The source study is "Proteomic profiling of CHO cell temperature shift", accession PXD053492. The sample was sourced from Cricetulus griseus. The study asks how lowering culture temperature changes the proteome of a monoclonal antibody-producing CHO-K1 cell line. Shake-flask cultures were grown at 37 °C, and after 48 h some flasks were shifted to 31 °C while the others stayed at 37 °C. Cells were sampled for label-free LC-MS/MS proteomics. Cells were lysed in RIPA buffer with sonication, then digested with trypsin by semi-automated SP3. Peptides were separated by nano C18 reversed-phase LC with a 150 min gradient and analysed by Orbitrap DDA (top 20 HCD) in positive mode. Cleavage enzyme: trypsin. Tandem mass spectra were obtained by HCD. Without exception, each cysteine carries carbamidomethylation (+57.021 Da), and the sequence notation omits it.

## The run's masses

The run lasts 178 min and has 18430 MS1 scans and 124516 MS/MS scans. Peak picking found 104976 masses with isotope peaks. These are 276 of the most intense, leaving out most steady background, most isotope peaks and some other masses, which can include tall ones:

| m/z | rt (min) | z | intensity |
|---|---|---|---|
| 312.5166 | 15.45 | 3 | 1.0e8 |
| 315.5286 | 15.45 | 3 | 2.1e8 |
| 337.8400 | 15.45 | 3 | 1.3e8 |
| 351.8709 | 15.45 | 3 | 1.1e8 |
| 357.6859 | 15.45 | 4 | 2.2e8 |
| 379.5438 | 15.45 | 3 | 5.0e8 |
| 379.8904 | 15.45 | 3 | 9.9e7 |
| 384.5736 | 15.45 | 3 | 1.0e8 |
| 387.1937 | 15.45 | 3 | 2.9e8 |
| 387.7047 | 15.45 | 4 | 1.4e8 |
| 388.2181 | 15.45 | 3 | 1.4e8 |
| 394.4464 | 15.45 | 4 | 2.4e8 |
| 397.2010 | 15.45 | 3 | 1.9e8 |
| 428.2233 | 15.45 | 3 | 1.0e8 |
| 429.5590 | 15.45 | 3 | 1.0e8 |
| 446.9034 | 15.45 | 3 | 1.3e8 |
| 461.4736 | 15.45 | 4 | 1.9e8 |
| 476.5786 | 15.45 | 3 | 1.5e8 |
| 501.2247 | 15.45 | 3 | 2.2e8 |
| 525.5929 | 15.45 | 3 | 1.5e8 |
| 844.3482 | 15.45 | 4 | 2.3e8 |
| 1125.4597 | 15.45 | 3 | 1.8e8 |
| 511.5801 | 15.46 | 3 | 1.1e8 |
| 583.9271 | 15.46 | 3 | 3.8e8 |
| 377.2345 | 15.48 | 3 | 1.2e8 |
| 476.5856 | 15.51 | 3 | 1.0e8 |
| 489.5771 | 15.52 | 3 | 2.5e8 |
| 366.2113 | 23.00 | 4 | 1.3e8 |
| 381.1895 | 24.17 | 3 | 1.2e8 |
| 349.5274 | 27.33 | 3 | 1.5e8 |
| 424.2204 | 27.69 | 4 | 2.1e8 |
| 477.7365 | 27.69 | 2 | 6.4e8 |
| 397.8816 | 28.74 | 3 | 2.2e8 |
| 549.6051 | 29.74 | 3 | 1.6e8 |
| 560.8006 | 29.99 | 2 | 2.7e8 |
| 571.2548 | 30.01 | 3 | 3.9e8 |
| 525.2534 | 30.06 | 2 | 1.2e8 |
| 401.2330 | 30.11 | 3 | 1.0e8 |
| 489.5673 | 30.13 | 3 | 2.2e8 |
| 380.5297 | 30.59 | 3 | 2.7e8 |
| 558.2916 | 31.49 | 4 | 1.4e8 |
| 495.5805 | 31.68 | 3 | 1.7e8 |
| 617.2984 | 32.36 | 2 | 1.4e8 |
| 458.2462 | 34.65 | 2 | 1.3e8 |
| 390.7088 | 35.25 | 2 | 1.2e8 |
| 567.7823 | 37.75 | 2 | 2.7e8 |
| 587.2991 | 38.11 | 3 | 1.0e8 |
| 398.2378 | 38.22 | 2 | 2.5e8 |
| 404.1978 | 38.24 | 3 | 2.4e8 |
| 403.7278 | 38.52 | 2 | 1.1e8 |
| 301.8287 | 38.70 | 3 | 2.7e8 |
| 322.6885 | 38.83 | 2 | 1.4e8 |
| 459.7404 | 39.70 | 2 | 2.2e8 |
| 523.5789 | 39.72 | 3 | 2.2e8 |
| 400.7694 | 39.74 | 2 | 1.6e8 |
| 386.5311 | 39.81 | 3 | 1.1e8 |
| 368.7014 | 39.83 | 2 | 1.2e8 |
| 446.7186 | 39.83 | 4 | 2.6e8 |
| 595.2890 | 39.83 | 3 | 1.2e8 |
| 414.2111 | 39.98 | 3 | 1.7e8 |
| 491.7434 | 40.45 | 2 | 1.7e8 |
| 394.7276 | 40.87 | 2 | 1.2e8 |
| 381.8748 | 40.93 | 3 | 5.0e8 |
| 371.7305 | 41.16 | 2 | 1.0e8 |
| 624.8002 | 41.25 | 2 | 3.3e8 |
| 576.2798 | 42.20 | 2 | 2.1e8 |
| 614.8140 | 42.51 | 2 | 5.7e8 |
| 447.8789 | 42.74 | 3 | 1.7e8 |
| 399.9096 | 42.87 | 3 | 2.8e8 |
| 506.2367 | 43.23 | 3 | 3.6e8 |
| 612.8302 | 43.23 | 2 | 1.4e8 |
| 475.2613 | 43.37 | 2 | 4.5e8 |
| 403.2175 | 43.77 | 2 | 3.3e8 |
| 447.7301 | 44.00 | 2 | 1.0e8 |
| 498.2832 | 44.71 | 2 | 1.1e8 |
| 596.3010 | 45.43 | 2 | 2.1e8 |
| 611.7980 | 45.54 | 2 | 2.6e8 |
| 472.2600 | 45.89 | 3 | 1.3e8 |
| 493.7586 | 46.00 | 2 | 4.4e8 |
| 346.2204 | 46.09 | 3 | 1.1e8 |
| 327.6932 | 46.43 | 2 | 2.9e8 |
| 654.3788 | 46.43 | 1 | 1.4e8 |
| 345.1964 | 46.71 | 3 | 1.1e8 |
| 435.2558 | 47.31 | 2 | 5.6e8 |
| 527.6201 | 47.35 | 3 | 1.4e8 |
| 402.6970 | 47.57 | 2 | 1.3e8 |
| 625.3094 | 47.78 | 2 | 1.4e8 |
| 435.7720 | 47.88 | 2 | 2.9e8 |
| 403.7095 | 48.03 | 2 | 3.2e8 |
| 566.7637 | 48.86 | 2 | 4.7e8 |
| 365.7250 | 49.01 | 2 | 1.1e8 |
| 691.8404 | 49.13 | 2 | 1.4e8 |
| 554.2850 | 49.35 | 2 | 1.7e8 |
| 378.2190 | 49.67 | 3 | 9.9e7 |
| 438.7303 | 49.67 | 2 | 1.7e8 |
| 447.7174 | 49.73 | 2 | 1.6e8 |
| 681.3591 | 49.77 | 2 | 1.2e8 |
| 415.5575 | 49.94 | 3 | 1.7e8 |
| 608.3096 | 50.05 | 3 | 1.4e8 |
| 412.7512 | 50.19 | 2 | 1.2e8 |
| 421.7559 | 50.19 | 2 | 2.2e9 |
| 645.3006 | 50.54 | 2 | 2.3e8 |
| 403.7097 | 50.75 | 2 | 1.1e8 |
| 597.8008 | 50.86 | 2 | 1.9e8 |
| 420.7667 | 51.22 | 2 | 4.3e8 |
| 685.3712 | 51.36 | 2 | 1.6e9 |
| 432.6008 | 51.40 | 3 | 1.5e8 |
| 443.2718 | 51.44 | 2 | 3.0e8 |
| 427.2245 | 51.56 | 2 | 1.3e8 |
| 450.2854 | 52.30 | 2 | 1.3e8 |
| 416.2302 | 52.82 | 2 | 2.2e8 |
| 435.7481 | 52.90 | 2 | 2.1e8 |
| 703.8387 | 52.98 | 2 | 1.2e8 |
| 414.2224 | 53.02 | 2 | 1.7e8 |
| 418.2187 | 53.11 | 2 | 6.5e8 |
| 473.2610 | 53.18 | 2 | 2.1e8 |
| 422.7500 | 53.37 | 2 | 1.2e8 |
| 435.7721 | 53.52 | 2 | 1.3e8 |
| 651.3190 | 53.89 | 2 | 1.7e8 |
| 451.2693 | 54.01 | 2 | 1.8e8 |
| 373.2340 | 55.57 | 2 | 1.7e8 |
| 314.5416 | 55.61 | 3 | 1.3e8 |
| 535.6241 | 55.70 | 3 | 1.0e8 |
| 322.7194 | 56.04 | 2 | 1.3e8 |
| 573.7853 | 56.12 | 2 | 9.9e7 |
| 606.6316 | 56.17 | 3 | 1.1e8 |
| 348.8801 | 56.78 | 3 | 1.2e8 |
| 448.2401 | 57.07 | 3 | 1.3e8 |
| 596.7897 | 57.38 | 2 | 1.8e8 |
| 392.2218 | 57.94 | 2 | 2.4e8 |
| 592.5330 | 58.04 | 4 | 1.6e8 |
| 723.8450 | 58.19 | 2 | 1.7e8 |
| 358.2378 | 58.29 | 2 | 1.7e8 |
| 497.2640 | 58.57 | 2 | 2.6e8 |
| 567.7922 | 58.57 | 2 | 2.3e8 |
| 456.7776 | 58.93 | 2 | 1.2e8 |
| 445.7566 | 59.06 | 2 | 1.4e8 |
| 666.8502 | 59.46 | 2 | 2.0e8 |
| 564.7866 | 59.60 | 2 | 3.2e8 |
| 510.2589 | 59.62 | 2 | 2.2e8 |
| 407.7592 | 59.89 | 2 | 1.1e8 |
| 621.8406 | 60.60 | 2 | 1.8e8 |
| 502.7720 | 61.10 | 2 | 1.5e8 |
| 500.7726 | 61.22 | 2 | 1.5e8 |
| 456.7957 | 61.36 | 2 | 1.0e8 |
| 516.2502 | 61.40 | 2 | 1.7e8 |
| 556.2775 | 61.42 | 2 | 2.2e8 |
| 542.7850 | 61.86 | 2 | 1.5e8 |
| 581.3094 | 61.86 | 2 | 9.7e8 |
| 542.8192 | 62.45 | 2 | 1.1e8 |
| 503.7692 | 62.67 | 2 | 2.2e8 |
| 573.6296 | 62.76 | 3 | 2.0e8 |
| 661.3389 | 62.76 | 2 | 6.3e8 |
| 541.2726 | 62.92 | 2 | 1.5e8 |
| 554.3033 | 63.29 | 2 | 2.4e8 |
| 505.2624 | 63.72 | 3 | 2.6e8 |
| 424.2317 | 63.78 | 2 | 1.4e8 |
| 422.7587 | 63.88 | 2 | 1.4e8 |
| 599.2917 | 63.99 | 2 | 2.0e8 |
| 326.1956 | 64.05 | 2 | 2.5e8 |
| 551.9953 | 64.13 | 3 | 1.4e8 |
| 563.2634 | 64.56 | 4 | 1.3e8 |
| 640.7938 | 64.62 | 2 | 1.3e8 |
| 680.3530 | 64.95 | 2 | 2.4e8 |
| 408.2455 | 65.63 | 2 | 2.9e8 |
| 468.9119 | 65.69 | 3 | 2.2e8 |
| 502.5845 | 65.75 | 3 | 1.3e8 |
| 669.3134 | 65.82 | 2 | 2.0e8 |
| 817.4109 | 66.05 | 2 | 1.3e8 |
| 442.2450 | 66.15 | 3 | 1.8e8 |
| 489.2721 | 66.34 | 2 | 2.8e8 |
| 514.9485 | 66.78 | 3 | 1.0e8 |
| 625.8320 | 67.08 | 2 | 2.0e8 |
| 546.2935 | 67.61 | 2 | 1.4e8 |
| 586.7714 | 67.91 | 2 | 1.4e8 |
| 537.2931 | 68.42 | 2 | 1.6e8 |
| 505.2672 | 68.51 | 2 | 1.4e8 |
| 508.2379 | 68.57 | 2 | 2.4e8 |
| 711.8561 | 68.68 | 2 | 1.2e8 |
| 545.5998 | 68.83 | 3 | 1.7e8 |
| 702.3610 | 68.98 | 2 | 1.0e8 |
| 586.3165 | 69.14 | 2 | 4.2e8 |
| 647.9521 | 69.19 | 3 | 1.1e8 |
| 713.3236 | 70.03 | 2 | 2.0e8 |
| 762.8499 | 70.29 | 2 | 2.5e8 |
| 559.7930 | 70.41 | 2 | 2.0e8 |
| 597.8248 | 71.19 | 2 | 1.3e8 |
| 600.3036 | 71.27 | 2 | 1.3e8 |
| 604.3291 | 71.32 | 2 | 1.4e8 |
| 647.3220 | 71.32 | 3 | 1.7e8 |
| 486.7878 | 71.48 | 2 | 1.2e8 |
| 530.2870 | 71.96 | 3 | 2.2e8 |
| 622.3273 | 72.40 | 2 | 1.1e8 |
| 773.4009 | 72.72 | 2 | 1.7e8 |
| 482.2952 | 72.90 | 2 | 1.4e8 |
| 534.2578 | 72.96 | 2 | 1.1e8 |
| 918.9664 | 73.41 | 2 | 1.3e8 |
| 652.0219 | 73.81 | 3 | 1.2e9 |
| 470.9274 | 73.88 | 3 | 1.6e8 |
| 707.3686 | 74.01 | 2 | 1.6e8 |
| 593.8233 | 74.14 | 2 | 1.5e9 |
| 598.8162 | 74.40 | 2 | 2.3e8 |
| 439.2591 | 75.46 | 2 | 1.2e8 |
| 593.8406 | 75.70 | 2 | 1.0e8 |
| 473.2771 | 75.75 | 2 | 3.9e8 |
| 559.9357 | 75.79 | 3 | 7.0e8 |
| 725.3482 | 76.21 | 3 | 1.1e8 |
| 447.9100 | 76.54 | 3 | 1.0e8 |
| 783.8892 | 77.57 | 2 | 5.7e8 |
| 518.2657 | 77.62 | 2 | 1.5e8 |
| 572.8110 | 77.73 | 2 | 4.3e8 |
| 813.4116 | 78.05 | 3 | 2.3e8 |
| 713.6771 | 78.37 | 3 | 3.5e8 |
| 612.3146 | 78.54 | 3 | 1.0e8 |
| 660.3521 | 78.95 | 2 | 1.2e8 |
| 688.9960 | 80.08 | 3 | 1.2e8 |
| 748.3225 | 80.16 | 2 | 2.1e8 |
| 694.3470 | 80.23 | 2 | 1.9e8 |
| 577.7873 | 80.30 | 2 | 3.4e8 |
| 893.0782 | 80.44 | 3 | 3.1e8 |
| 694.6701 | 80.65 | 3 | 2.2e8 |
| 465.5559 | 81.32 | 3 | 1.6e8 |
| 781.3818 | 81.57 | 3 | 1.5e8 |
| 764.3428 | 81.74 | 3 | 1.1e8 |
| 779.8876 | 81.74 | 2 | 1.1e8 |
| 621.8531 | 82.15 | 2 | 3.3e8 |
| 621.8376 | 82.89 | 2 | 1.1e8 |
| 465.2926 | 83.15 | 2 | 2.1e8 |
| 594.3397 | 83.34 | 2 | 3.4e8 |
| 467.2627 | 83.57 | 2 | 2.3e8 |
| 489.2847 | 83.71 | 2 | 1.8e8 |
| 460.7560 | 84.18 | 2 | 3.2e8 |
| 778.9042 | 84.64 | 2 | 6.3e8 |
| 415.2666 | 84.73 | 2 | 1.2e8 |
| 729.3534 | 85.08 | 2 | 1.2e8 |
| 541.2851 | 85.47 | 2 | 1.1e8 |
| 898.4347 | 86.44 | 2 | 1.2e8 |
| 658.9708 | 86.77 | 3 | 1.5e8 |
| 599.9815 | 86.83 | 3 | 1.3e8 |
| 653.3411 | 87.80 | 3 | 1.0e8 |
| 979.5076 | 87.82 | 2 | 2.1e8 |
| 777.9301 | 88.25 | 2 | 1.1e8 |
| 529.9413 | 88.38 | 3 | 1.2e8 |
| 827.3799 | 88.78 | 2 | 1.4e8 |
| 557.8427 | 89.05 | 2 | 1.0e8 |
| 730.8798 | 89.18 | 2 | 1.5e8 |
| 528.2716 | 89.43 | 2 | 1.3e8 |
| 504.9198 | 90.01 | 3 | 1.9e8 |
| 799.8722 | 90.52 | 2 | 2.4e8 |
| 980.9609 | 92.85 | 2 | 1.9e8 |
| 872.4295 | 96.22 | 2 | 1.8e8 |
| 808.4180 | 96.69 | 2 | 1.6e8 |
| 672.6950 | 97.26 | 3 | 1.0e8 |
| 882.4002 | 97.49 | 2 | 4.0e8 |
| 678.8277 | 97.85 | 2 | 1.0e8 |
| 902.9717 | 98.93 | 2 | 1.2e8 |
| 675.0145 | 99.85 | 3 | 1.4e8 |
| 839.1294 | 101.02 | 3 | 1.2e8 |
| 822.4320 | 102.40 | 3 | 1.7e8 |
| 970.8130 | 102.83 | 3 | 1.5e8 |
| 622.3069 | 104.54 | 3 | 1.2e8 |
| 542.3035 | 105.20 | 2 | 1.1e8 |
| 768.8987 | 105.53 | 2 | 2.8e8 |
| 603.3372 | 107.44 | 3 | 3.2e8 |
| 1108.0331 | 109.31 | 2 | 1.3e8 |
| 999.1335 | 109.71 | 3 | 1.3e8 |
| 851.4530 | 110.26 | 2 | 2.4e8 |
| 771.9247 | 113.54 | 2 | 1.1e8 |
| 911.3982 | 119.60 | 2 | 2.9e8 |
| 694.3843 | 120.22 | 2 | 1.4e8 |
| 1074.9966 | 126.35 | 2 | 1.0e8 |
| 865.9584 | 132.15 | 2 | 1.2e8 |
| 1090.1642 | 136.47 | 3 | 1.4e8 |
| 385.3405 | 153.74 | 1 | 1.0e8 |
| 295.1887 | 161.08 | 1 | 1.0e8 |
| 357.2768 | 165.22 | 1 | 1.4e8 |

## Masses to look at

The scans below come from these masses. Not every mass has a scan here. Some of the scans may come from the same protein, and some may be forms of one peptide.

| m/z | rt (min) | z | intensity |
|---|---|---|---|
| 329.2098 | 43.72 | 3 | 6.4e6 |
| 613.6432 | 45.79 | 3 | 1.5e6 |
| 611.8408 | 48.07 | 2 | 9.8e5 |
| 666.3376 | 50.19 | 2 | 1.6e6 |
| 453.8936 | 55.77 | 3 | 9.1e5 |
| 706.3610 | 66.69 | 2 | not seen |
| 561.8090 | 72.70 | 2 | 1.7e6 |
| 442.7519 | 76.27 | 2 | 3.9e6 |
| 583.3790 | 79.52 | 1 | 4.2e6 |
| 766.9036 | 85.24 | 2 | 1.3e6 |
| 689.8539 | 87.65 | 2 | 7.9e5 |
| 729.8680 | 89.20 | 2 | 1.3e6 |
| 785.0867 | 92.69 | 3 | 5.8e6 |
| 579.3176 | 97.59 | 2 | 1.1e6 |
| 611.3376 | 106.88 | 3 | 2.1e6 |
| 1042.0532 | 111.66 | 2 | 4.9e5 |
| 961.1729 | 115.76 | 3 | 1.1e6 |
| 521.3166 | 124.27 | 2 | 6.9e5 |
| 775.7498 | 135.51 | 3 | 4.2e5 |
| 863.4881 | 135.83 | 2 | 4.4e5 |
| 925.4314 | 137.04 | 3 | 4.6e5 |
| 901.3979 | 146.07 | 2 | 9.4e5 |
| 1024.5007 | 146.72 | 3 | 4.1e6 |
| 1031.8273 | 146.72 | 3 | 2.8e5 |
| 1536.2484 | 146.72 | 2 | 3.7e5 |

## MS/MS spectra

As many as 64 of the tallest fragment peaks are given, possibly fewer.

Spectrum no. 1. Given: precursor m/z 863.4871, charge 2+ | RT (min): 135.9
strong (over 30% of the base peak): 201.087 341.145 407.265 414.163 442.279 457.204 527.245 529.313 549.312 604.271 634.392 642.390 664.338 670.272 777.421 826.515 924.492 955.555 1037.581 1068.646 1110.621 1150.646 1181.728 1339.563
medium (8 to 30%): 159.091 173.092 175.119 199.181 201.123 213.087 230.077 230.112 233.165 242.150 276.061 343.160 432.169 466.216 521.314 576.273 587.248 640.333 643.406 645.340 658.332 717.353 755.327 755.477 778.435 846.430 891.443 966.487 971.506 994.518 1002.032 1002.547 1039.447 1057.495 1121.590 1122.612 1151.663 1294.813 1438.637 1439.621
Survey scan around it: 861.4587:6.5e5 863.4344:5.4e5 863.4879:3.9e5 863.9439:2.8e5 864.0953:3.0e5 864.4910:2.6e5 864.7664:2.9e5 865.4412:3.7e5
First choice: DSQTLLLEALISPGLR (confidence 0.99)
Peak identities:
- y1, 175.119
- b4-H2O, 414.163
- b4, 432.169
- y4, 442.279
- b5-H2O, 527.245
- y5, 529.313
- b6-H2O, 640.333
- y6, 642.390
- b6, 658.332
- y7, 755.477
- y8, 826.515
- y9, 955.555
- b9, 971.506
- y10, 1068.646
- y11, 1181.728
- y12, 1294.813

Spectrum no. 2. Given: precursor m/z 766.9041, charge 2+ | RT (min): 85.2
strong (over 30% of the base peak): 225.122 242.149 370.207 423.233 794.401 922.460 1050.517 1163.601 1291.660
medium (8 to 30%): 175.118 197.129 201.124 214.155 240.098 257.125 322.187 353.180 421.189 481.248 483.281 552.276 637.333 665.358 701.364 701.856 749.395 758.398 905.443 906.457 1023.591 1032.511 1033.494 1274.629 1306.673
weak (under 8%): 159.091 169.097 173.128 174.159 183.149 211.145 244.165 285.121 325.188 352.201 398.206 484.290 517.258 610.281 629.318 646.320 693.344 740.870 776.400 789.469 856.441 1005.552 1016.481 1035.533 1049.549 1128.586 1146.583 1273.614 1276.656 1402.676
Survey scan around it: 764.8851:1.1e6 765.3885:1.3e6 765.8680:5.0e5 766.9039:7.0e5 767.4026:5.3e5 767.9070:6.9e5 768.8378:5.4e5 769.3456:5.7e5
First choice: LQQLQQELETFR (confidence 0.99)
Peak identities:
- y1, 175.118
- a2, 214.155
- b2-NH3, 225.122
- b2, 242.149
- internal QQ, 257.125
- y2, 322.187
- b3-NH3, 353.180
- b3, 370.207
- y3, 423.233
- y4, 552.276
- y10-H2O^2, 637.333
- y5, 665.358
- y11-H2O^2, 701.364
- y11-NH3^2, 701.856
- precursor-NH3^2, 758.398
- y6, 794.401
- y7, 922.460
- y8-H2O, 1032.511
- y8-NH3, 1033.494
- y8, 1050.517
- y9-NH3, 1146.583
- y9, 1163.601
- y10-NH3, 1274.629
- y10, 1291.660

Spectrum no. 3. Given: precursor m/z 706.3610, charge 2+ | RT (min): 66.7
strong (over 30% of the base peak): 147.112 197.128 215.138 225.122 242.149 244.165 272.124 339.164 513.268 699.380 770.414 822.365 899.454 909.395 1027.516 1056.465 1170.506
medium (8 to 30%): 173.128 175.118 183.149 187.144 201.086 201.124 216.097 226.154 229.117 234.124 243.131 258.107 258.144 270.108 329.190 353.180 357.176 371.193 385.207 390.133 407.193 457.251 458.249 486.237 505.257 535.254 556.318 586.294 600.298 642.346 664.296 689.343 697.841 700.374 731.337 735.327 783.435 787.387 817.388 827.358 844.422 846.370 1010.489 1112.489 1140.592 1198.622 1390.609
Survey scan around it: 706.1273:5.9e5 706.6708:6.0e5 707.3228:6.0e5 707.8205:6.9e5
First choice: AAELQEALEQGPR (confidence 0.99)
Peak identities:
- y1, 175.118
- b3, 272.124
- y3, 329.190
- internal ELQ-H2O, 353.180
- internal ELQ, 371.193
- b4, 385.207
- y4, 457.251
- y9-H2O^2, 505.257
- b5, 513.268
- y5, 586.294
- precursor-NH3^2, 697.841
- y6, 699.380
- y7, 770.414
- y8, 899.454
- y9-NH3, 1010.489
- y9, 1027.516
- y10, 1140.592
Probable co-eluting peptide: ELNFSSAEQMEK/2 at m/z 706.82, with y1 147.112, b3 357.176, y3 407.193, y4 535.254, y5 664.296, y7 822.365, y8 909.395, y9 1056.465, y10 1170.506

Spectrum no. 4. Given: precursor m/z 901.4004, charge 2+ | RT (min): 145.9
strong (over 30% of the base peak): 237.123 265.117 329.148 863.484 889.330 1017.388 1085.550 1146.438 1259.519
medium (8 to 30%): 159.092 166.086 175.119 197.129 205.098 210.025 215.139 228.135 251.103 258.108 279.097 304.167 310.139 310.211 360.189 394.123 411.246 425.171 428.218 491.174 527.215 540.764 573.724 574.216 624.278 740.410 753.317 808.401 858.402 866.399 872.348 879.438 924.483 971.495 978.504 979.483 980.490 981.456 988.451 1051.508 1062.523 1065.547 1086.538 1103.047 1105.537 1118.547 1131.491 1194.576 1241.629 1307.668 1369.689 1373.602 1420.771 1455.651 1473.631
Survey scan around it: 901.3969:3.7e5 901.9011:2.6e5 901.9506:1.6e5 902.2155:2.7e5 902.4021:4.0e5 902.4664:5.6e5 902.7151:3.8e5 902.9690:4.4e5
First choice: YDDPPDWQEILTYF (confidence 0.99)
Peak identities:
- immonium W, 159.092
- y1, 166.086
- a2, 251.103
- b2, 279.097
- internal DPP, 310.139
- y2, 329.148
- b3, 394.123
- b4, 491.174
- internal PPDWQ, 624.278
- internal PPDWQE, 753.317
- b7, 889.330
- b8, 1017.388
- b9, 1146.438
- b10, 1259.519
- b12-H2O, 1455.651
- b12, 1473.631

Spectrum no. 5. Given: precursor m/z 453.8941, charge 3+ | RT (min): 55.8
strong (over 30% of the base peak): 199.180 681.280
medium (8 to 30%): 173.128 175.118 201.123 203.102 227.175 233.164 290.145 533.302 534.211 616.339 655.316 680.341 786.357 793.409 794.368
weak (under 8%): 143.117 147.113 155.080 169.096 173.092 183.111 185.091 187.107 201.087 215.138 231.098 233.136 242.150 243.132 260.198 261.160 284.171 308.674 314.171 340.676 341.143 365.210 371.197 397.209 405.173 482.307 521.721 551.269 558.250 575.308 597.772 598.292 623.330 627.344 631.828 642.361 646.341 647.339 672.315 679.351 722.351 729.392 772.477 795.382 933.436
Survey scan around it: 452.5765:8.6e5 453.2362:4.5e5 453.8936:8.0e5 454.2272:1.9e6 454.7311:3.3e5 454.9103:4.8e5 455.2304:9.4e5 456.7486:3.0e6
First choice: IIEAFMGQGEHK (confidence 0.99)
Peak identities:
- y1, 147.113
- a2, 199.180
- b2, 227.175
- y2, 284.171
- internal IEA, 314.171
- y10-H2O^2, 558.250
- y5, 598.292
- y6, 655.316
- precursor^2, 680.341
- y7, 786.357
Probable co-eluting peptide: IIFEDDR/2 at m/z 454.23, with y1 175.118, y2 290.145, y3 405.173, y4 534.211, y5 681.280, y6 794.368

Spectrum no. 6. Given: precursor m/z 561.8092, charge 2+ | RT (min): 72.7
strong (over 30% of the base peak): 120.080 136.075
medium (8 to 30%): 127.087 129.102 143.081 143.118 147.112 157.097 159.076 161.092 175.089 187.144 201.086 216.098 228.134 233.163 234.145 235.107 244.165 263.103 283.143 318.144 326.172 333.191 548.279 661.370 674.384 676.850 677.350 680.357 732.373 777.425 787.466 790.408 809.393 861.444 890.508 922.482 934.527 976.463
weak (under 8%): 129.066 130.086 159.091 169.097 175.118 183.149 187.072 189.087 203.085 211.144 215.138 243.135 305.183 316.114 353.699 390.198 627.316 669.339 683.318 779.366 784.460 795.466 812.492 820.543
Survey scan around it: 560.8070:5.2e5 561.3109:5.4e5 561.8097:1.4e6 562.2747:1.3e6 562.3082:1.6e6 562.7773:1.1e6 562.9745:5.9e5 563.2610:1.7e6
First choice: STFINNVLSK (confidence 0.99)
Peak identities:
- immonium F, 120.080
- y1-H2O, 129.102
- y1-NH3, 130.086
- y1, 147.112
- a2, 161.092
- b2, 189.087
- y2, 234.145
- b3-H2O, 318.144
- y6, 674.384
- y7, 787.466
- y8, 934.527
Probable co-eluting peptide: FDAEISQWK/2 at m/z 562.27, with b2 263.103, y2 333.191, y4 548.279, y5 661.370, y6 790.408, y7 861.444

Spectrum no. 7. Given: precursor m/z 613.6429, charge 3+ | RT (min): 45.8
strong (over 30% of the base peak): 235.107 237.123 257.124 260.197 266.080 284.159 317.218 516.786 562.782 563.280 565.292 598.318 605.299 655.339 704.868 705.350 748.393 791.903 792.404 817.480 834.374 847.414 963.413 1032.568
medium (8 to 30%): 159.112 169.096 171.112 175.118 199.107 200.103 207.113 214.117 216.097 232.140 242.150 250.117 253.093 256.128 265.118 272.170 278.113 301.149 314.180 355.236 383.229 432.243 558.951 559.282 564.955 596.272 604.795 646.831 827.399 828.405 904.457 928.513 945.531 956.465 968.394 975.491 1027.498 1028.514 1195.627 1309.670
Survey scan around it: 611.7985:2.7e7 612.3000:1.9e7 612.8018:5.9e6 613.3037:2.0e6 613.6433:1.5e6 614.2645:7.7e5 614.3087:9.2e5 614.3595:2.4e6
First choice: GAQSSVNYSQGSLKDAVK (confidence 0.99)
Peak identities:
- y3^2, 159.112
- b3, 257.124
- internal SVN, 301.149
- y3, 317.218
- y4, 432.243
- y10^2, 516.786
- y11^2, 598.318
- y12-NH3^2, 646.831
- y12^2, 655.339
- y13^2, 704.868
- y14^2, 748.393
- y15^2, 791.903
- y15^2+i, 792.404
- y8, 817.480
- y16-NH3^2, 847.414
- y9-NH3, 928.513
- y9, 945.531
- y10, 1032.568
- y11, 1195.627
- y12, 1309.670

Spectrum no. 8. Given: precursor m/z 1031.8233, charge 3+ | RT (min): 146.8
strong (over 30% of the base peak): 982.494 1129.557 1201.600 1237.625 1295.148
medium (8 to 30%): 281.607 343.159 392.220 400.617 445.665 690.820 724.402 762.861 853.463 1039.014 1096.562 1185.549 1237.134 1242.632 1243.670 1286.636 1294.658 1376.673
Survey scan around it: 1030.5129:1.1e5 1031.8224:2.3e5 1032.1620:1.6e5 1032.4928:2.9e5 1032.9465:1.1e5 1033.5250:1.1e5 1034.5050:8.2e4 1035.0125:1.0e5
First choice: LDNYDAPDIANIAISNELFEEAFAIFR and a sodium ion in place of a proton (+21.982 Da), position not fixed by the fragments (confidence 0.40)
Peak identities:
- b3, 343.159
- y6, 724.402
- y7, 853.463
- y8, 982.494
- y18^2, 1039.014
- y9, 1129.557
- y21^2, 1201.600
- y22^2, 1237.134
- y22^2+i, 1237.625
- y10, 1242.632
- y23^2, 1294.658
- y23^2+i, 1295.148
- y11-NH3, 1376.673

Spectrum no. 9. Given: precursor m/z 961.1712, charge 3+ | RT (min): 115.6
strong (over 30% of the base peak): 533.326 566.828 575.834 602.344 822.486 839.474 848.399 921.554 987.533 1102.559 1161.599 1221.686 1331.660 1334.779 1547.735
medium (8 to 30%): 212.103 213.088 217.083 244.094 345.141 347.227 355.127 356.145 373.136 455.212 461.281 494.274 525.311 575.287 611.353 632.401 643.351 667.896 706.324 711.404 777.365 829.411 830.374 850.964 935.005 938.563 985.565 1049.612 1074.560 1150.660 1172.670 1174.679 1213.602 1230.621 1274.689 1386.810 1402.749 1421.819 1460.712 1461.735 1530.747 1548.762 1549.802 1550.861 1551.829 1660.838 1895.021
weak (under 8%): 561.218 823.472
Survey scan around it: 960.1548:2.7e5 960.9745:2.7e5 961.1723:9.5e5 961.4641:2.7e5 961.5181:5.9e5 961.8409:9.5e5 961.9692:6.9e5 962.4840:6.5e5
First choice: RPLIDQVVQTALSETQDPEEVSVTVK (confidence 0.99)
Peak identities:
- internal DP, 213.088
- internal SE, 217.083
- internal DQ, 244.094
- internal TQD, 345.141
- y3, 347.227
- internal PEE, 356.145
- internal PEEV, 455.212
- b8^2, 461.281
- y9^2, 494.274
- b9^2, 525.311
- y5, 533.326
- b10-H2O^2, 566.828
- b10^2, 575.834
- b11-H2O^2, 602.344
- b11^2, 611.353
- y6, 632.401
- b12^2, 667.896
- b13^2, 711.404
- b7, 822.486
- b8, 921.554
- y9, 987.533
- b9, 1049.612
- y10, 1102.559
- b10, 1150.660
- y11-NH3, 1213.602
- b11, 1221.686
- y11, 1230.621
- y12, 1331.660
- b12, 1334.779
- b13, 1421.819
- y13, 1460.712
- y14, 1547.735
- b14, 1550.861
- y15, 1660.838
- b17, 1895.021

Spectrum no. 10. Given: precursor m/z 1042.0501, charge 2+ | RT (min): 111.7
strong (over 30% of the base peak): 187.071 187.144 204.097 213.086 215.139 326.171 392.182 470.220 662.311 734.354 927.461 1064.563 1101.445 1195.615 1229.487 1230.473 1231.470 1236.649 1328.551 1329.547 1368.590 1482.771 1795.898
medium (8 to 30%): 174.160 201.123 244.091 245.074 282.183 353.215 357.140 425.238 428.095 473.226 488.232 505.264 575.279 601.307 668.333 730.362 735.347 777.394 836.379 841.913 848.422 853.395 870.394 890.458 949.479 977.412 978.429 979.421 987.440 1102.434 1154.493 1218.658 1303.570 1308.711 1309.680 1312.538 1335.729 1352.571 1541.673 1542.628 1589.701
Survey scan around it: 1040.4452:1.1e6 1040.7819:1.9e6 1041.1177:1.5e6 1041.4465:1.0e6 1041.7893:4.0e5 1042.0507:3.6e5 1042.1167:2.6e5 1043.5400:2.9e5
First choice: ISGETIFVTAPHEATAGIIGV (confidence 0.90)
Peak identities:
- b2, 201.123
- b5-H2O, 470.220
- b5, 488.232
- b6, 601.307
- b7-H2O, 730.362
- b17^2, 841.913
- y11, 1064.563
- y13-H2O, 1218.658
- y13, 1236.649
- y14, 1335.729
- y15, 1482.771
- b18, 1795.898

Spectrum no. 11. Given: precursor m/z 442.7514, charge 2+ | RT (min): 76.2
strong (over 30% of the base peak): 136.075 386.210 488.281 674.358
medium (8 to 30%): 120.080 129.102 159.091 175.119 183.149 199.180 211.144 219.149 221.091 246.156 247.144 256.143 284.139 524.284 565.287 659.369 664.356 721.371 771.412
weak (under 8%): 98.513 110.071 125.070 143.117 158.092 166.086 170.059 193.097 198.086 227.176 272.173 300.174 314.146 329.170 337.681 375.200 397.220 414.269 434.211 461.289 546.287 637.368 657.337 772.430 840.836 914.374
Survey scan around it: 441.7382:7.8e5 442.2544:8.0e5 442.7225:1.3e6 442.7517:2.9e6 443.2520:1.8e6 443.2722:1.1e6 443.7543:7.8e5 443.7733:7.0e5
First choice: LPWLEAR (confidence 0.99)
Peak identities:
- y1-NH3, 158.092
- immonium W, 159.091
- y1, 175.119
- a2, 183.149
- b2, 211.144
- y2, 246.156
- internal PW-CO, 256.143
- internal PW, 284.139
- y5-NH3^2, 329.170
- y5^2, 337.681
- y3, 375.200
- y6^2, 386.210
- b3, 397.220
- y4, 488.281
- y5-NH3, 657.337
- y5, 674.358
- y6, 771.412

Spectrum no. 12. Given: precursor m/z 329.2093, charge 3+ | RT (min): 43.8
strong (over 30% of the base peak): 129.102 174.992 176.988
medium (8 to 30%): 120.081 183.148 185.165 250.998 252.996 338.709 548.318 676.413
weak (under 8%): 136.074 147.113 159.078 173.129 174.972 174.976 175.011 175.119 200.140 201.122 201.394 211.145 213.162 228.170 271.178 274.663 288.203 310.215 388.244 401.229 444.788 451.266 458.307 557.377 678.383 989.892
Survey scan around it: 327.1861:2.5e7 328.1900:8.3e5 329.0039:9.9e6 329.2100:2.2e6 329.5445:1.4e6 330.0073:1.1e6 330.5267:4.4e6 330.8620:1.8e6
First choice: PLVKPYLR (confidence 0.99)
Peak identities:
- immonium Y, 136.074
- y1, 175.119
- a2, 183.148
- b2, 211.145
- y2-NH3, 271.178
- y4^2, 274.663
- y2, 288.203
- b3, 310.215
- y5^2, 338.709
- y6^2, 388.244
- y7^2, 444.788
- y3, 451.266
- y4, 548.318
- y5, 676.413

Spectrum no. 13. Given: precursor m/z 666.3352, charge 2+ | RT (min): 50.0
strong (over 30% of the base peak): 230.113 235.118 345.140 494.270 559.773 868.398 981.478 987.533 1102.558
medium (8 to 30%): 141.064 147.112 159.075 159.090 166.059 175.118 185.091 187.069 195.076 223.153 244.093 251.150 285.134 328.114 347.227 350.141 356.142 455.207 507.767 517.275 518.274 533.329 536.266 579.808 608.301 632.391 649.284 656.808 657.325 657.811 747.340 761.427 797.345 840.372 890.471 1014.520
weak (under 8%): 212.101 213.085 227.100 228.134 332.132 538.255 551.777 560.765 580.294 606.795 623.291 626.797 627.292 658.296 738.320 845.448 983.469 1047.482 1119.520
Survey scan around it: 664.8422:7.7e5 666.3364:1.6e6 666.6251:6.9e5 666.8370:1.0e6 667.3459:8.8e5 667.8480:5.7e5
Compared with scan 9, the neutral mass is about 1549.84 Da lighter. Recurring here: scan 9's y3, y5, y6, y9, y9^2 and y10.
First choice: TQDPEEVSVTVK (confidence 0.99)
Peak identities:
- y1, 147.112
- b2-H2O, 212.101
- b2-NH3, 213.085
- internal PE, 227.100
- b2, 230.113
- internal QD, 244.093
- b3-NH3, 328.114
- b3, 345.140
- y3, 347.227
- internal PEE, 356.142
- y9^2, 494.270
- y5, 533.329
- y10^2, 551.777
- y6, 632.391
- precursor-H2O^2, 657.325
- y8, 890.471
- y9, 987.533
- y10, 1102.558

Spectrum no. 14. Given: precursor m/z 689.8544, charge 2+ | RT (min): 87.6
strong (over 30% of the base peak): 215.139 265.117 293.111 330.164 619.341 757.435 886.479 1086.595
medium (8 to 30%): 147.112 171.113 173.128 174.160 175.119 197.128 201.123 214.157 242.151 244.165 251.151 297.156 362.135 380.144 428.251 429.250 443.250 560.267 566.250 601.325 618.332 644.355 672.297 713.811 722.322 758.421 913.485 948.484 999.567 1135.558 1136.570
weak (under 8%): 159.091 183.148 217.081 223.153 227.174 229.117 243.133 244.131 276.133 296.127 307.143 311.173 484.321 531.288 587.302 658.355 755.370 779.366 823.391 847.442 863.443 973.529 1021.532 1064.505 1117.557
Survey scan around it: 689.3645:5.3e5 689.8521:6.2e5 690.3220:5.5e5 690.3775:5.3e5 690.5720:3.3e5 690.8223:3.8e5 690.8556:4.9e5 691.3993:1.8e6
First choice: YESLELCRPVL (confidence 0.99)
Peak identities:
- a2, 265.117
- b2, 293.111
- internal ESL, 330.164
- b3-H2O, 362.135
- b3, 380.144
- internal SLEL, 443.250
- y4, 484.321
- b9-NH3^2, 566.250
- y5, 644.355
- y6, 757.435
- y7, 886.479
- y8, 999.567
- y9, 1086.595

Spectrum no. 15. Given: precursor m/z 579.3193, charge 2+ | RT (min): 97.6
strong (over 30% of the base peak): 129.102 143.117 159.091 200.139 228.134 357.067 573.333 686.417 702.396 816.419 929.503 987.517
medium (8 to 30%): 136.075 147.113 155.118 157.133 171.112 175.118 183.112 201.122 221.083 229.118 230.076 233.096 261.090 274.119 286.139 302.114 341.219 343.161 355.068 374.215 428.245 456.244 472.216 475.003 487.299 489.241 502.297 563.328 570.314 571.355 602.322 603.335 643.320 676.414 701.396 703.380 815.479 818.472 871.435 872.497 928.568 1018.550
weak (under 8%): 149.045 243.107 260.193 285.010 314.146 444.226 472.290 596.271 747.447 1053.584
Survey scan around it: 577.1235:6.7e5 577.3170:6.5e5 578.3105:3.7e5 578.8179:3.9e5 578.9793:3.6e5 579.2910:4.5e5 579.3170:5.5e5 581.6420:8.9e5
First choice: NDLLMVLSPR (confidence 0.90)
Peak identities:
- y1, 175.118
- b2, 230.076
- b3, 343.161
- b4, 456.244
- y4, 472.290
- precursor-H2O^2, 570.314
- y5, 571.355
- y6, 702.396
- y7, 815.479
- y8, 928.568
Probable co-eluting peptide: NLLDVIDQAR/2 at m/z 578.82, with b2 228.134, b3 341.219, y3 374.215, y4 489.241, y5 602.322, y6 701.396, y7 816.419, y8 929.503

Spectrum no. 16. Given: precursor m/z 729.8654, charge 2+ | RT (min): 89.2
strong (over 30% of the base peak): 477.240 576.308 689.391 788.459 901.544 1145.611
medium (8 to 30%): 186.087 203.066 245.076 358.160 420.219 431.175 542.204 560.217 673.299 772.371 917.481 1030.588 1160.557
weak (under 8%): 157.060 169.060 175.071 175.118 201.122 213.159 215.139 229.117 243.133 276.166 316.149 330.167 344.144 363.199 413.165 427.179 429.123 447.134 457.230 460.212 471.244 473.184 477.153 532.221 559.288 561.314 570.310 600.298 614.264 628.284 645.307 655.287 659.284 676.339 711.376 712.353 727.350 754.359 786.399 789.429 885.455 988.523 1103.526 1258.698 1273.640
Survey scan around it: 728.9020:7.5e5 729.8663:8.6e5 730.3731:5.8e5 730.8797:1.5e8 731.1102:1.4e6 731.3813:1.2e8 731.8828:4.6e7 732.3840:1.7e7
First choice: GQLGDAGALDTVWR (confidence 0.90)
Peak identities:
- b2-NH3, 169.060
- y1, 175.118
- b2, 186.087
- y4, 561.314
- y5, 676.339
- y6, 789.429
- y8, 917.481
- y9, 988.523
- y11, 1160.557
- y12, 1273.640

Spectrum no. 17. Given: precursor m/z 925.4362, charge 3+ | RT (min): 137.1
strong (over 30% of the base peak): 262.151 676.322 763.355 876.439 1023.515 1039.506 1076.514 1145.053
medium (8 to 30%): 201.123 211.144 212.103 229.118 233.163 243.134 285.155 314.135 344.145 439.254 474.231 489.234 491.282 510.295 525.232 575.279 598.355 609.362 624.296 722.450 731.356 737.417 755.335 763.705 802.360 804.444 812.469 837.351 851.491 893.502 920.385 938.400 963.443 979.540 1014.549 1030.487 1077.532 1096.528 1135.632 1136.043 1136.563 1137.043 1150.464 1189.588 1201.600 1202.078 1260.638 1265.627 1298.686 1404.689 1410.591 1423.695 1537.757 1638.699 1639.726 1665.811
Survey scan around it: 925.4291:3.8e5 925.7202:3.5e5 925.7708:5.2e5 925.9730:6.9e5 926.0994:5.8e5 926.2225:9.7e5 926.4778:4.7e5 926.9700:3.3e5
First choice: GTFGDMLDTPDPYVELFISTTPDSR (confidence 0.90)
Peak identities:
- y2, 262.151
- internal DTP, 314.135
- y4, 474.231
- internal PYVE, 489.234
- y5, 575.279
- y6, 676.322
- y7, 763.355
- b8, 837.351
- y8, 876.439
- b9-H2O, 920.385
- b9, 938.400
- y9, 1023.515
- b11, 1150.464
- y11, 1265.627
- b13, 1410.591
- b15, 1638.699
Probable co-eluting peptide: GVQPLLDAVLEYLPNPSEVQNYAILNQDDSKEK/4 at m/z 925.72, with b3 285.155, y4 491.282, y8 963.443, y9 1076.514, b11 1135.632, y11 1260.638, y13 1537.757, y14 1665.811

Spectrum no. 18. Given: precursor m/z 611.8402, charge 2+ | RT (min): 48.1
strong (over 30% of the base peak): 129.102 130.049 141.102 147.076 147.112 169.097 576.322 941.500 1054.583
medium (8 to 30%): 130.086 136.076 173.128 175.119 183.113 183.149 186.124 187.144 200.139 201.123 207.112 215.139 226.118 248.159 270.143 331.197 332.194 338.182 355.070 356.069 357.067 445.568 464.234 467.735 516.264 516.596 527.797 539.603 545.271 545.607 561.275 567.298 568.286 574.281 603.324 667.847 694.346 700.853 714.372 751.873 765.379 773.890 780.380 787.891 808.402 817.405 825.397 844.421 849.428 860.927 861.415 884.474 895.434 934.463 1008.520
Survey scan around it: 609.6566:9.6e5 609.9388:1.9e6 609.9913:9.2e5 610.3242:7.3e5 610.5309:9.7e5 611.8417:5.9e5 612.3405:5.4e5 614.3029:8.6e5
First choice: APLGGIHISETK (confidence 0.99)
Peak identities:
- y1-H2O, 129.102
- y1-NH3, 130.086
- a2, 141.102
- y1, 147.112
- b2, 169.097
- y2, 248.159
- internal HIS, 338.182
- y4, 464.234
- y10^2, 527.797
- y11^2, 576.322
- precursor-NH3^2, 603.324
- y6, 714.372
- y8, 884.474
- y9, 941.500
- y10, 1054.583

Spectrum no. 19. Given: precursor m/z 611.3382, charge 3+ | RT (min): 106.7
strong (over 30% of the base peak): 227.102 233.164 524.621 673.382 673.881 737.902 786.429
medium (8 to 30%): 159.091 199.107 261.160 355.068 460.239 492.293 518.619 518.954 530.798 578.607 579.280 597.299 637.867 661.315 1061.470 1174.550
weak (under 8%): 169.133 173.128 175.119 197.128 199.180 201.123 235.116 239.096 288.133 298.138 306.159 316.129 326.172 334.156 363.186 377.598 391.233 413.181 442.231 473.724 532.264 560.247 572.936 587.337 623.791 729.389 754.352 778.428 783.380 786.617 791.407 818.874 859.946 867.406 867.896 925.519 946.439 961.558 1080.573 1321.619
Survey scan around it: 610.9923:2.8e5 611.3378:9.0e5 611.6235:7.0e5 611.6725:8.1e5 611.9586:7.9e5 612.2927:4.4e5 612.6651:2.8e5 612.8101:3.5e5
First choice: LFPEATIIRPSDIFGR (confidence 0.99)
Peak identities:
- y1, 175.119
- a2, 233.164
- b2, 261.160
- internal PEA, 298.138
- y4, 492.293
- y14^3, 524.621
- y9^2, 530.798
- y10^2, 587.337
- y11^2, 637.867
- y12^2, 673.382
- y12^2+i, 673.881
- y13-NH3^2, 729.389
- y13^2, 737.902
- y14^2, 786.429
- y7, 791.407
Probable co-eluting peptide: VPEWFLDYWHPSEK/3 at m/z 611.62, with b2 197.128, b3 326.172, y3 363.186, y4 460.239, y5 597.299, y6 783.380, y7 946.439, y8 1061.470, y9 1174.550, y10 1321.619

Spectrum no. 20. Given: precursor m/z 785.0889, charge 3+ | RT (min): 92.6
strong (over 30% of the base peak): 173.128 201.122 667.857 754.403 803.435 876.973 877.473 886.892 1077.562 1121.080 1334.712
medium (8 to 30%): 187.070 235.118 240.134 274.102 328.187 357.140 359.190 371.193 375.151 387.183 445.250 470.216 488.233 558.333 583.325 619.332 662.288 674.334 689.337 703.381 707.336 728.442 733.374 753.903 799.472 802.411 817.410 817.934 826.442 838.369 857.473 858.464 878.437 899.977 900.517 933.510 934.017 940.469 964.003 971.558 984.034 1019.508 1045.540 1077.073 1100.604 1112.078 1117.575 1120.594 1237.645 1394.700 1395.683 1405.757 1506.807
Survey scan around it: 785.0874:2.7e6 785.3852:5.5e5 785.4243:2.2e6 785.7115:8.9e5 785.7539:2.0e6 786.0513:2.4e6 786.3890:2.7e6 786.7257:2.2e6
Compared with scan 10, the neutral mass is about 270.16 Da heavier. Recurring here: that scan's b2 and b5. Shifted by that mass: that scan's y11 to 1334.712 (y13 here), y13 to 1506.807 (y15 here).
First choice: ISGETIFVTAPHEATAGIIGVNR (confidence 0.99)
Peak identities:
- a2, 173.128
- internal GE, 187.070
- b2, 201.122
- internal PH, 235.118
- b3-H2O, 240.134
- internal SGE, 274.102
- a4, 359.190
- internal SGET, 375.151
- b4, 387.183
- y4, 445.250
- b5-H2O, 470.216
- b5, 488.233
- y5, 558.333
- y12^2, 619.332
- y13^2, 667.857
- y14^2, 703.381
- y7, 728.442
- y15^2, 753.903
- y15^2+i, 754.403
- y8, 799.472
- y16^2, 803.435
- y17^2, 876.973
- y17^2+i, 877.473
- y9, 900.517
- y18^2, 933.510
- y18^2+i, 934.017
- y10, 971.558
- y19^2, 984.034
- y21^2, 1077.073
- y11, 1100.604
- y22-NH3^2, 1112.078
- y22^2, 1120.594
- y12, 1237.645
- y13, 1334.712
- y14, 1405.757
- y15, 1506.807

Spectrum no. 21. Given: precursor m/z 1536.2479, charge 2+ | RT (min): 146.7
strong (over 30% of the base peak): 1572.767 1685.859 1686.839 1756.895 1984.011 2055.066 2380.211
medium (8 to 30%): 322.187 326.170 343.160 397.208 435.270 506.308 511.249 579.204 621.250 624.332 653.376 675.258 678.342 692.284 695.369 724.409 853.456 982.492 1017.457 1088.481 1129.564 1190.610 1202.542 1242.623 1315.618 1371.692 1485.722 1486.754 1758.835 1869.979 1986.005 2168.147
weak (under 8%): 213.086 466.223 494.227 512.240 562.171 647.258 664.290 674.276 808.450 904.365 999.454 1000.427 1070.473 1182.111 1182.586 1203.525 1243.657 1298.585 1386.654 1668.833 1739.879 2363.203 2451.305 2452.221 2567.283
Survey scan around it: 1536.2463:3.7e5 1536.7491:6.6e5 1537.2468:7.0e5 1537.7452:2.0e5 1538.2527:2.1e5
First choice: LDNYDAPDIANIAISNELFEEAFAIFR (confidence 0.99)
Peak identities:
- internal PD, 213.086
- y2, 322.187
- internal PDI, 326.170
- b3, 343.160
- internal APDI, 397.208
- y3, 435.270
- y4, 506.308
- internal PDIAN, 511.249
- b5, 621.250
- internal PDIANI, 624.332
- y5, 653.376
- a6, 664.290
- b6-H2O, 674.276
- b6-NH3, 675.258
- b6, 692.284
- y6, 724.409
- y7, 853.456
- b8, 904.365
- y8, 982.492
- b9-NH3, 1000.427
- b9, 1017.457
- b10-H2O, 1070.473
- b10, 1088.481
- y9, 1129.564
- y21-NH3^2, 1182.111
- y21^2, 1190.610
- b11, 1202.542
- b12-NH3, 1298.585
- b12, 1315.618
- y11, 1371.692
- b13, 1386.654
- y12, 1485.722
- y13, 1572.767
- y14-NH3, 1668.833
- y14, 1685.859
- y15-NH3, 1739.879
- y15, 1756.895
- y16, 1869.979
- y17, 1984.011
- y18, 2055.066
- y19, 2168.147
- y21-NH3, 2363.203
- y21, 2380.211

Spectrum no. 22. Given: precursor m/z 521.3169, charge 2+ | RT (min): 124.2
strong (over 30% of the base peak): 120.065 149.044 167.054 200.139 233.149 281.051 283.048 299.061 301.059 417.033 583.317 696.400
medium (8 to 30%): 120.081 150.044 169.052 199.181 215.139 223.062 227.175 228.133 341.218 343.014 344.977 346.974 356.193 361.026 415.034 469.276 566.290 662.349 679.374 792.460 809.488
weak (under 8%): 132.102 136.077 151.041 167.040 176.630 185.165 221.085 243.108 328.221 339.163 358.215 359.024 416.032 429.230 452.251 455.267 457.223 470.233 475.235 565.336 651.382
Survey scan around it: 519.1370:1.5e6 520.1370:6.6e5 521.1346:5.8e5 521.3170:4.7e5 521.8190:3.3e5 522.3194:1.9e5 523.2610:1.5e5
First choice: NLQNLLILT (confidence 0.99)
Peak identities:
- y1, 120.065
- a2, 200.139
- y2-H2O, 215.139
- b2, 228.133
- y2, 233.149
- y3-H2O, 328.221
- b3-NH3, 339.163
- internal NLL, 341.218
- b3, 356.193
- internal LQNL, 469.276
- b4, 470.233
- b5-NH3, 566.290
- b5, 583.317
- b6-NH3, 679.374
- b6, 696.400
- b7-NH3, 792.460
- b7, 809.488

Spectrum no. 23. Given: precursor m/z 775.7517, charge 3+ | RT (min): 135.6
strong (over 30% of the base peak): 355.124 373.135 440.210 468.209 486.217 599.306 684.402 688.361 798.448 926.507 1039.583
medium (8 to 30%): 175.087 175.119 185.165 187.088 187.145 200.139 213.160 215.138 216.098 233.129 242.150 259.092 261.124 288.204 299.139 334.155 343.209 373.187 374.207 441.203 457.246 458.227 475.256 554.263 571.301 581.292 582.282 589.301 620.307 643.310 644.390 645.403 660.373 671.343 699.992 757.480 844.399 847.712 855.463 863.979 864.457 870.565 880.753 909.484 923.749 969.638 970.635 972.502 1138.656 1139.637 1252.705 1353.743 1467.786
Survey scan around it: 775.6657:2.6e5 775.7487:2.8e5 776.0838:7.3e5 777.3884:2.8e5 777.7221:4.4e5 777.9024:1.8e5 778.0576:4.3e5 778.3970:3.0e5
First choice: EENIIPYITNVLQNPDLALR (confidence 0.99)
Peak identities:
- y1, 175.119
- internal VL-CO, 185.165
- internal IT-CO, 187.145
- internal VL, 213.160
- internal IT, 215.138
- internal TN, 216.098
- internal PY-CO, 233.129
- internal LQ, 242.150
- b2, 259.092
- internal PY, 261.124
- y2, 288.204
- b3-H2O, 355.124
- b3, 373.135
- internal IPY, 374.207
- internal NPDL, 440.210
- a4, 458.227
- b4-H2O, 468.209
- internal PYIT, 475.256
- b4, 486.217
- b5-H2O, 581.292
- b5-NH3, 582.282
- internal PYITN, 589.301
- b5, 599.306
- y6, 684.402
- internal PYITNV, 688.361
- y7, 798.448
- y15-NH3^2, 855.463
- y15^2, 863.979
- y8-NH3, 909.484
- y8, 926.507
- b8, 972.502
- y9, 1039.583
- y10, 1138.656
- y11, 1252.705
- y12, 1353.743

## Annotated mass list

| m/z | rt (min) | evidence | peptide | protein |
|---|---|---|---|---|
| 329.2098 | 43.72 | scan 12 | PLVKPYLR | Clathrin heavy chain (G3HJ89) |
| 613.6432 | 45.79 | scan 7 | GAQSSVNYSQGSLKDAVK | Crystallin zeta like 2 (A0A8C2QFB0) |
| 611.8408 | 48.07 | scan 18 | APLGGIHISETK | Dip2a |
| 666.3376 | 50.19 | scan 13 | TQDPEEVSVTVK | Clathrin heavy chain (G3HJ89) |
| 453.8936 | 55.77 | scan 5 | IIEAFMGQGEHK | Ahctf1 |
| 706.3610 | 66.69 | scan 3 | AAELQEALEQGPR | Ghdc |
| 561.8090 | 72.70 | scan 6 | STFINNVLSK | Ahctf1 |
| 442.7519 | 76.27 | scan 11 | LPWLEAR | Clathrin heavy chain (G3HJ89) |
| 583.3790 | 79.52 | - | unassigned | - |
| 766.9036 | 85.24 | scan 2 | LQQLQQELETFR | Ptpn23 |
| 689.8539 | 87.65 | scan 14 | YESLELCRPVL | Clathrin heavy chain (G3HJ89) |
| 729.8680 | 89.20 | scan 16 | GQLGDAGALDTVWR | Ptpn23 |
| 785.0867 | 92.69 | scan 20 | ISGETIFVTAPHEATAGIIGVNR | Clathrin heavy chain (G3HJ89) |
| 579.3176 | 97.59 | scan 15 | NDLLMVLSPR | Clathrin heavy chain (G3HJ89) |
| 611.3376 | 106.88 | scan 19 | LFPEATIIRPSDIFGR | Ndufa9 |
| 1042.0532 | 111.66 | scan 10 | ISGETIFVTAPHEATAGIIGV | Clathrin heavy chain (G3HJ89) |
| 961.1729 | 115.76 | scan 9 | RPLIDQVVQTALSETQDPEEVSVTVK | Clathrin heavy chain (G3HJ89) |
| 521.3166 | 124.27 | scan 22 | NLQNLLILT | Clathrin heavy chain (G3HJ89) |
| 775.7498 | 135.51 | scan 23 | EENIIPYITNVLQNPDLALR | Clathrin heavy chain (G3HJ89) |
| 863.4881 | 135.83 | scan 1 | DSQTLLLEALISPGLR | Ghdc |
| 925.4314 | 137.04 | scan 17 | GTFGDMLDTPDPYVELFISTTPDSR | Pla2g4a |
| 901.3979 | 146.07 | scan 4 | YDDPPDWQEILTYF | ATP-binding cassette sub-family E member 1 (A0A061I9K1) |
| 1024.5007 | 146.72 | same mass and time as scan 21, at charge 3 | LDNYDAPDIANIAISNELFEEAFAIFR | Clathrin heavy chain (G3HJ89) |
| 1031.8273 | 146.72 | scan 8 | LDNYDAPDIANIAISNELFEEAFAIFR, carrying a sodium ion in place of a proton (+21.982 Da) at an undetermined site (only a guess) | Clathrin heavy chain (G3HJ89), if the peptide is right |
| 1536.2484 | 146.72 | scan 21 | LDNYDAPDIANIAISNELFEEAFAIFR | Clathrin heavy chain (G3HJ89) |

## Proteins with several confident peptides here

- Scans 1 and 3: 2 peptides of GH3 domain-containing protein isoform X1 (Ghdc, A0A9J7GGX7). These scans cover residues 219-234 and 275-287 of its 568 residues.
- Scans 2 and 16: 2 peptides of Tyrosine-protein phosphatase non-receptor type 23 (Ptpn23, A0A8C2MAH0). These scans cover residues 1243-1268 of its 1709 residues.
- Scans 5 and 6: 2 peptides of AT hook containing transcription factor 1 (Ahctf1, A0A8C2MCJ9). These scans cover residues 846-857 and 1052-1061 of its 2241 residues.
- Scans 9, 10, 11, 12, 13, 14, 15, 20, 21, 22 and 23: 11 peptides of Clathrin heavy chain (I79_010729, G3HJ89). These scans cover residues 298-320, 331-350, 430-440, 859-865, 968-993, 1023-1031, 1047-1073, 1420-1429 and 1446-1453 of its 1960 residues. Scan 8 may belong here too.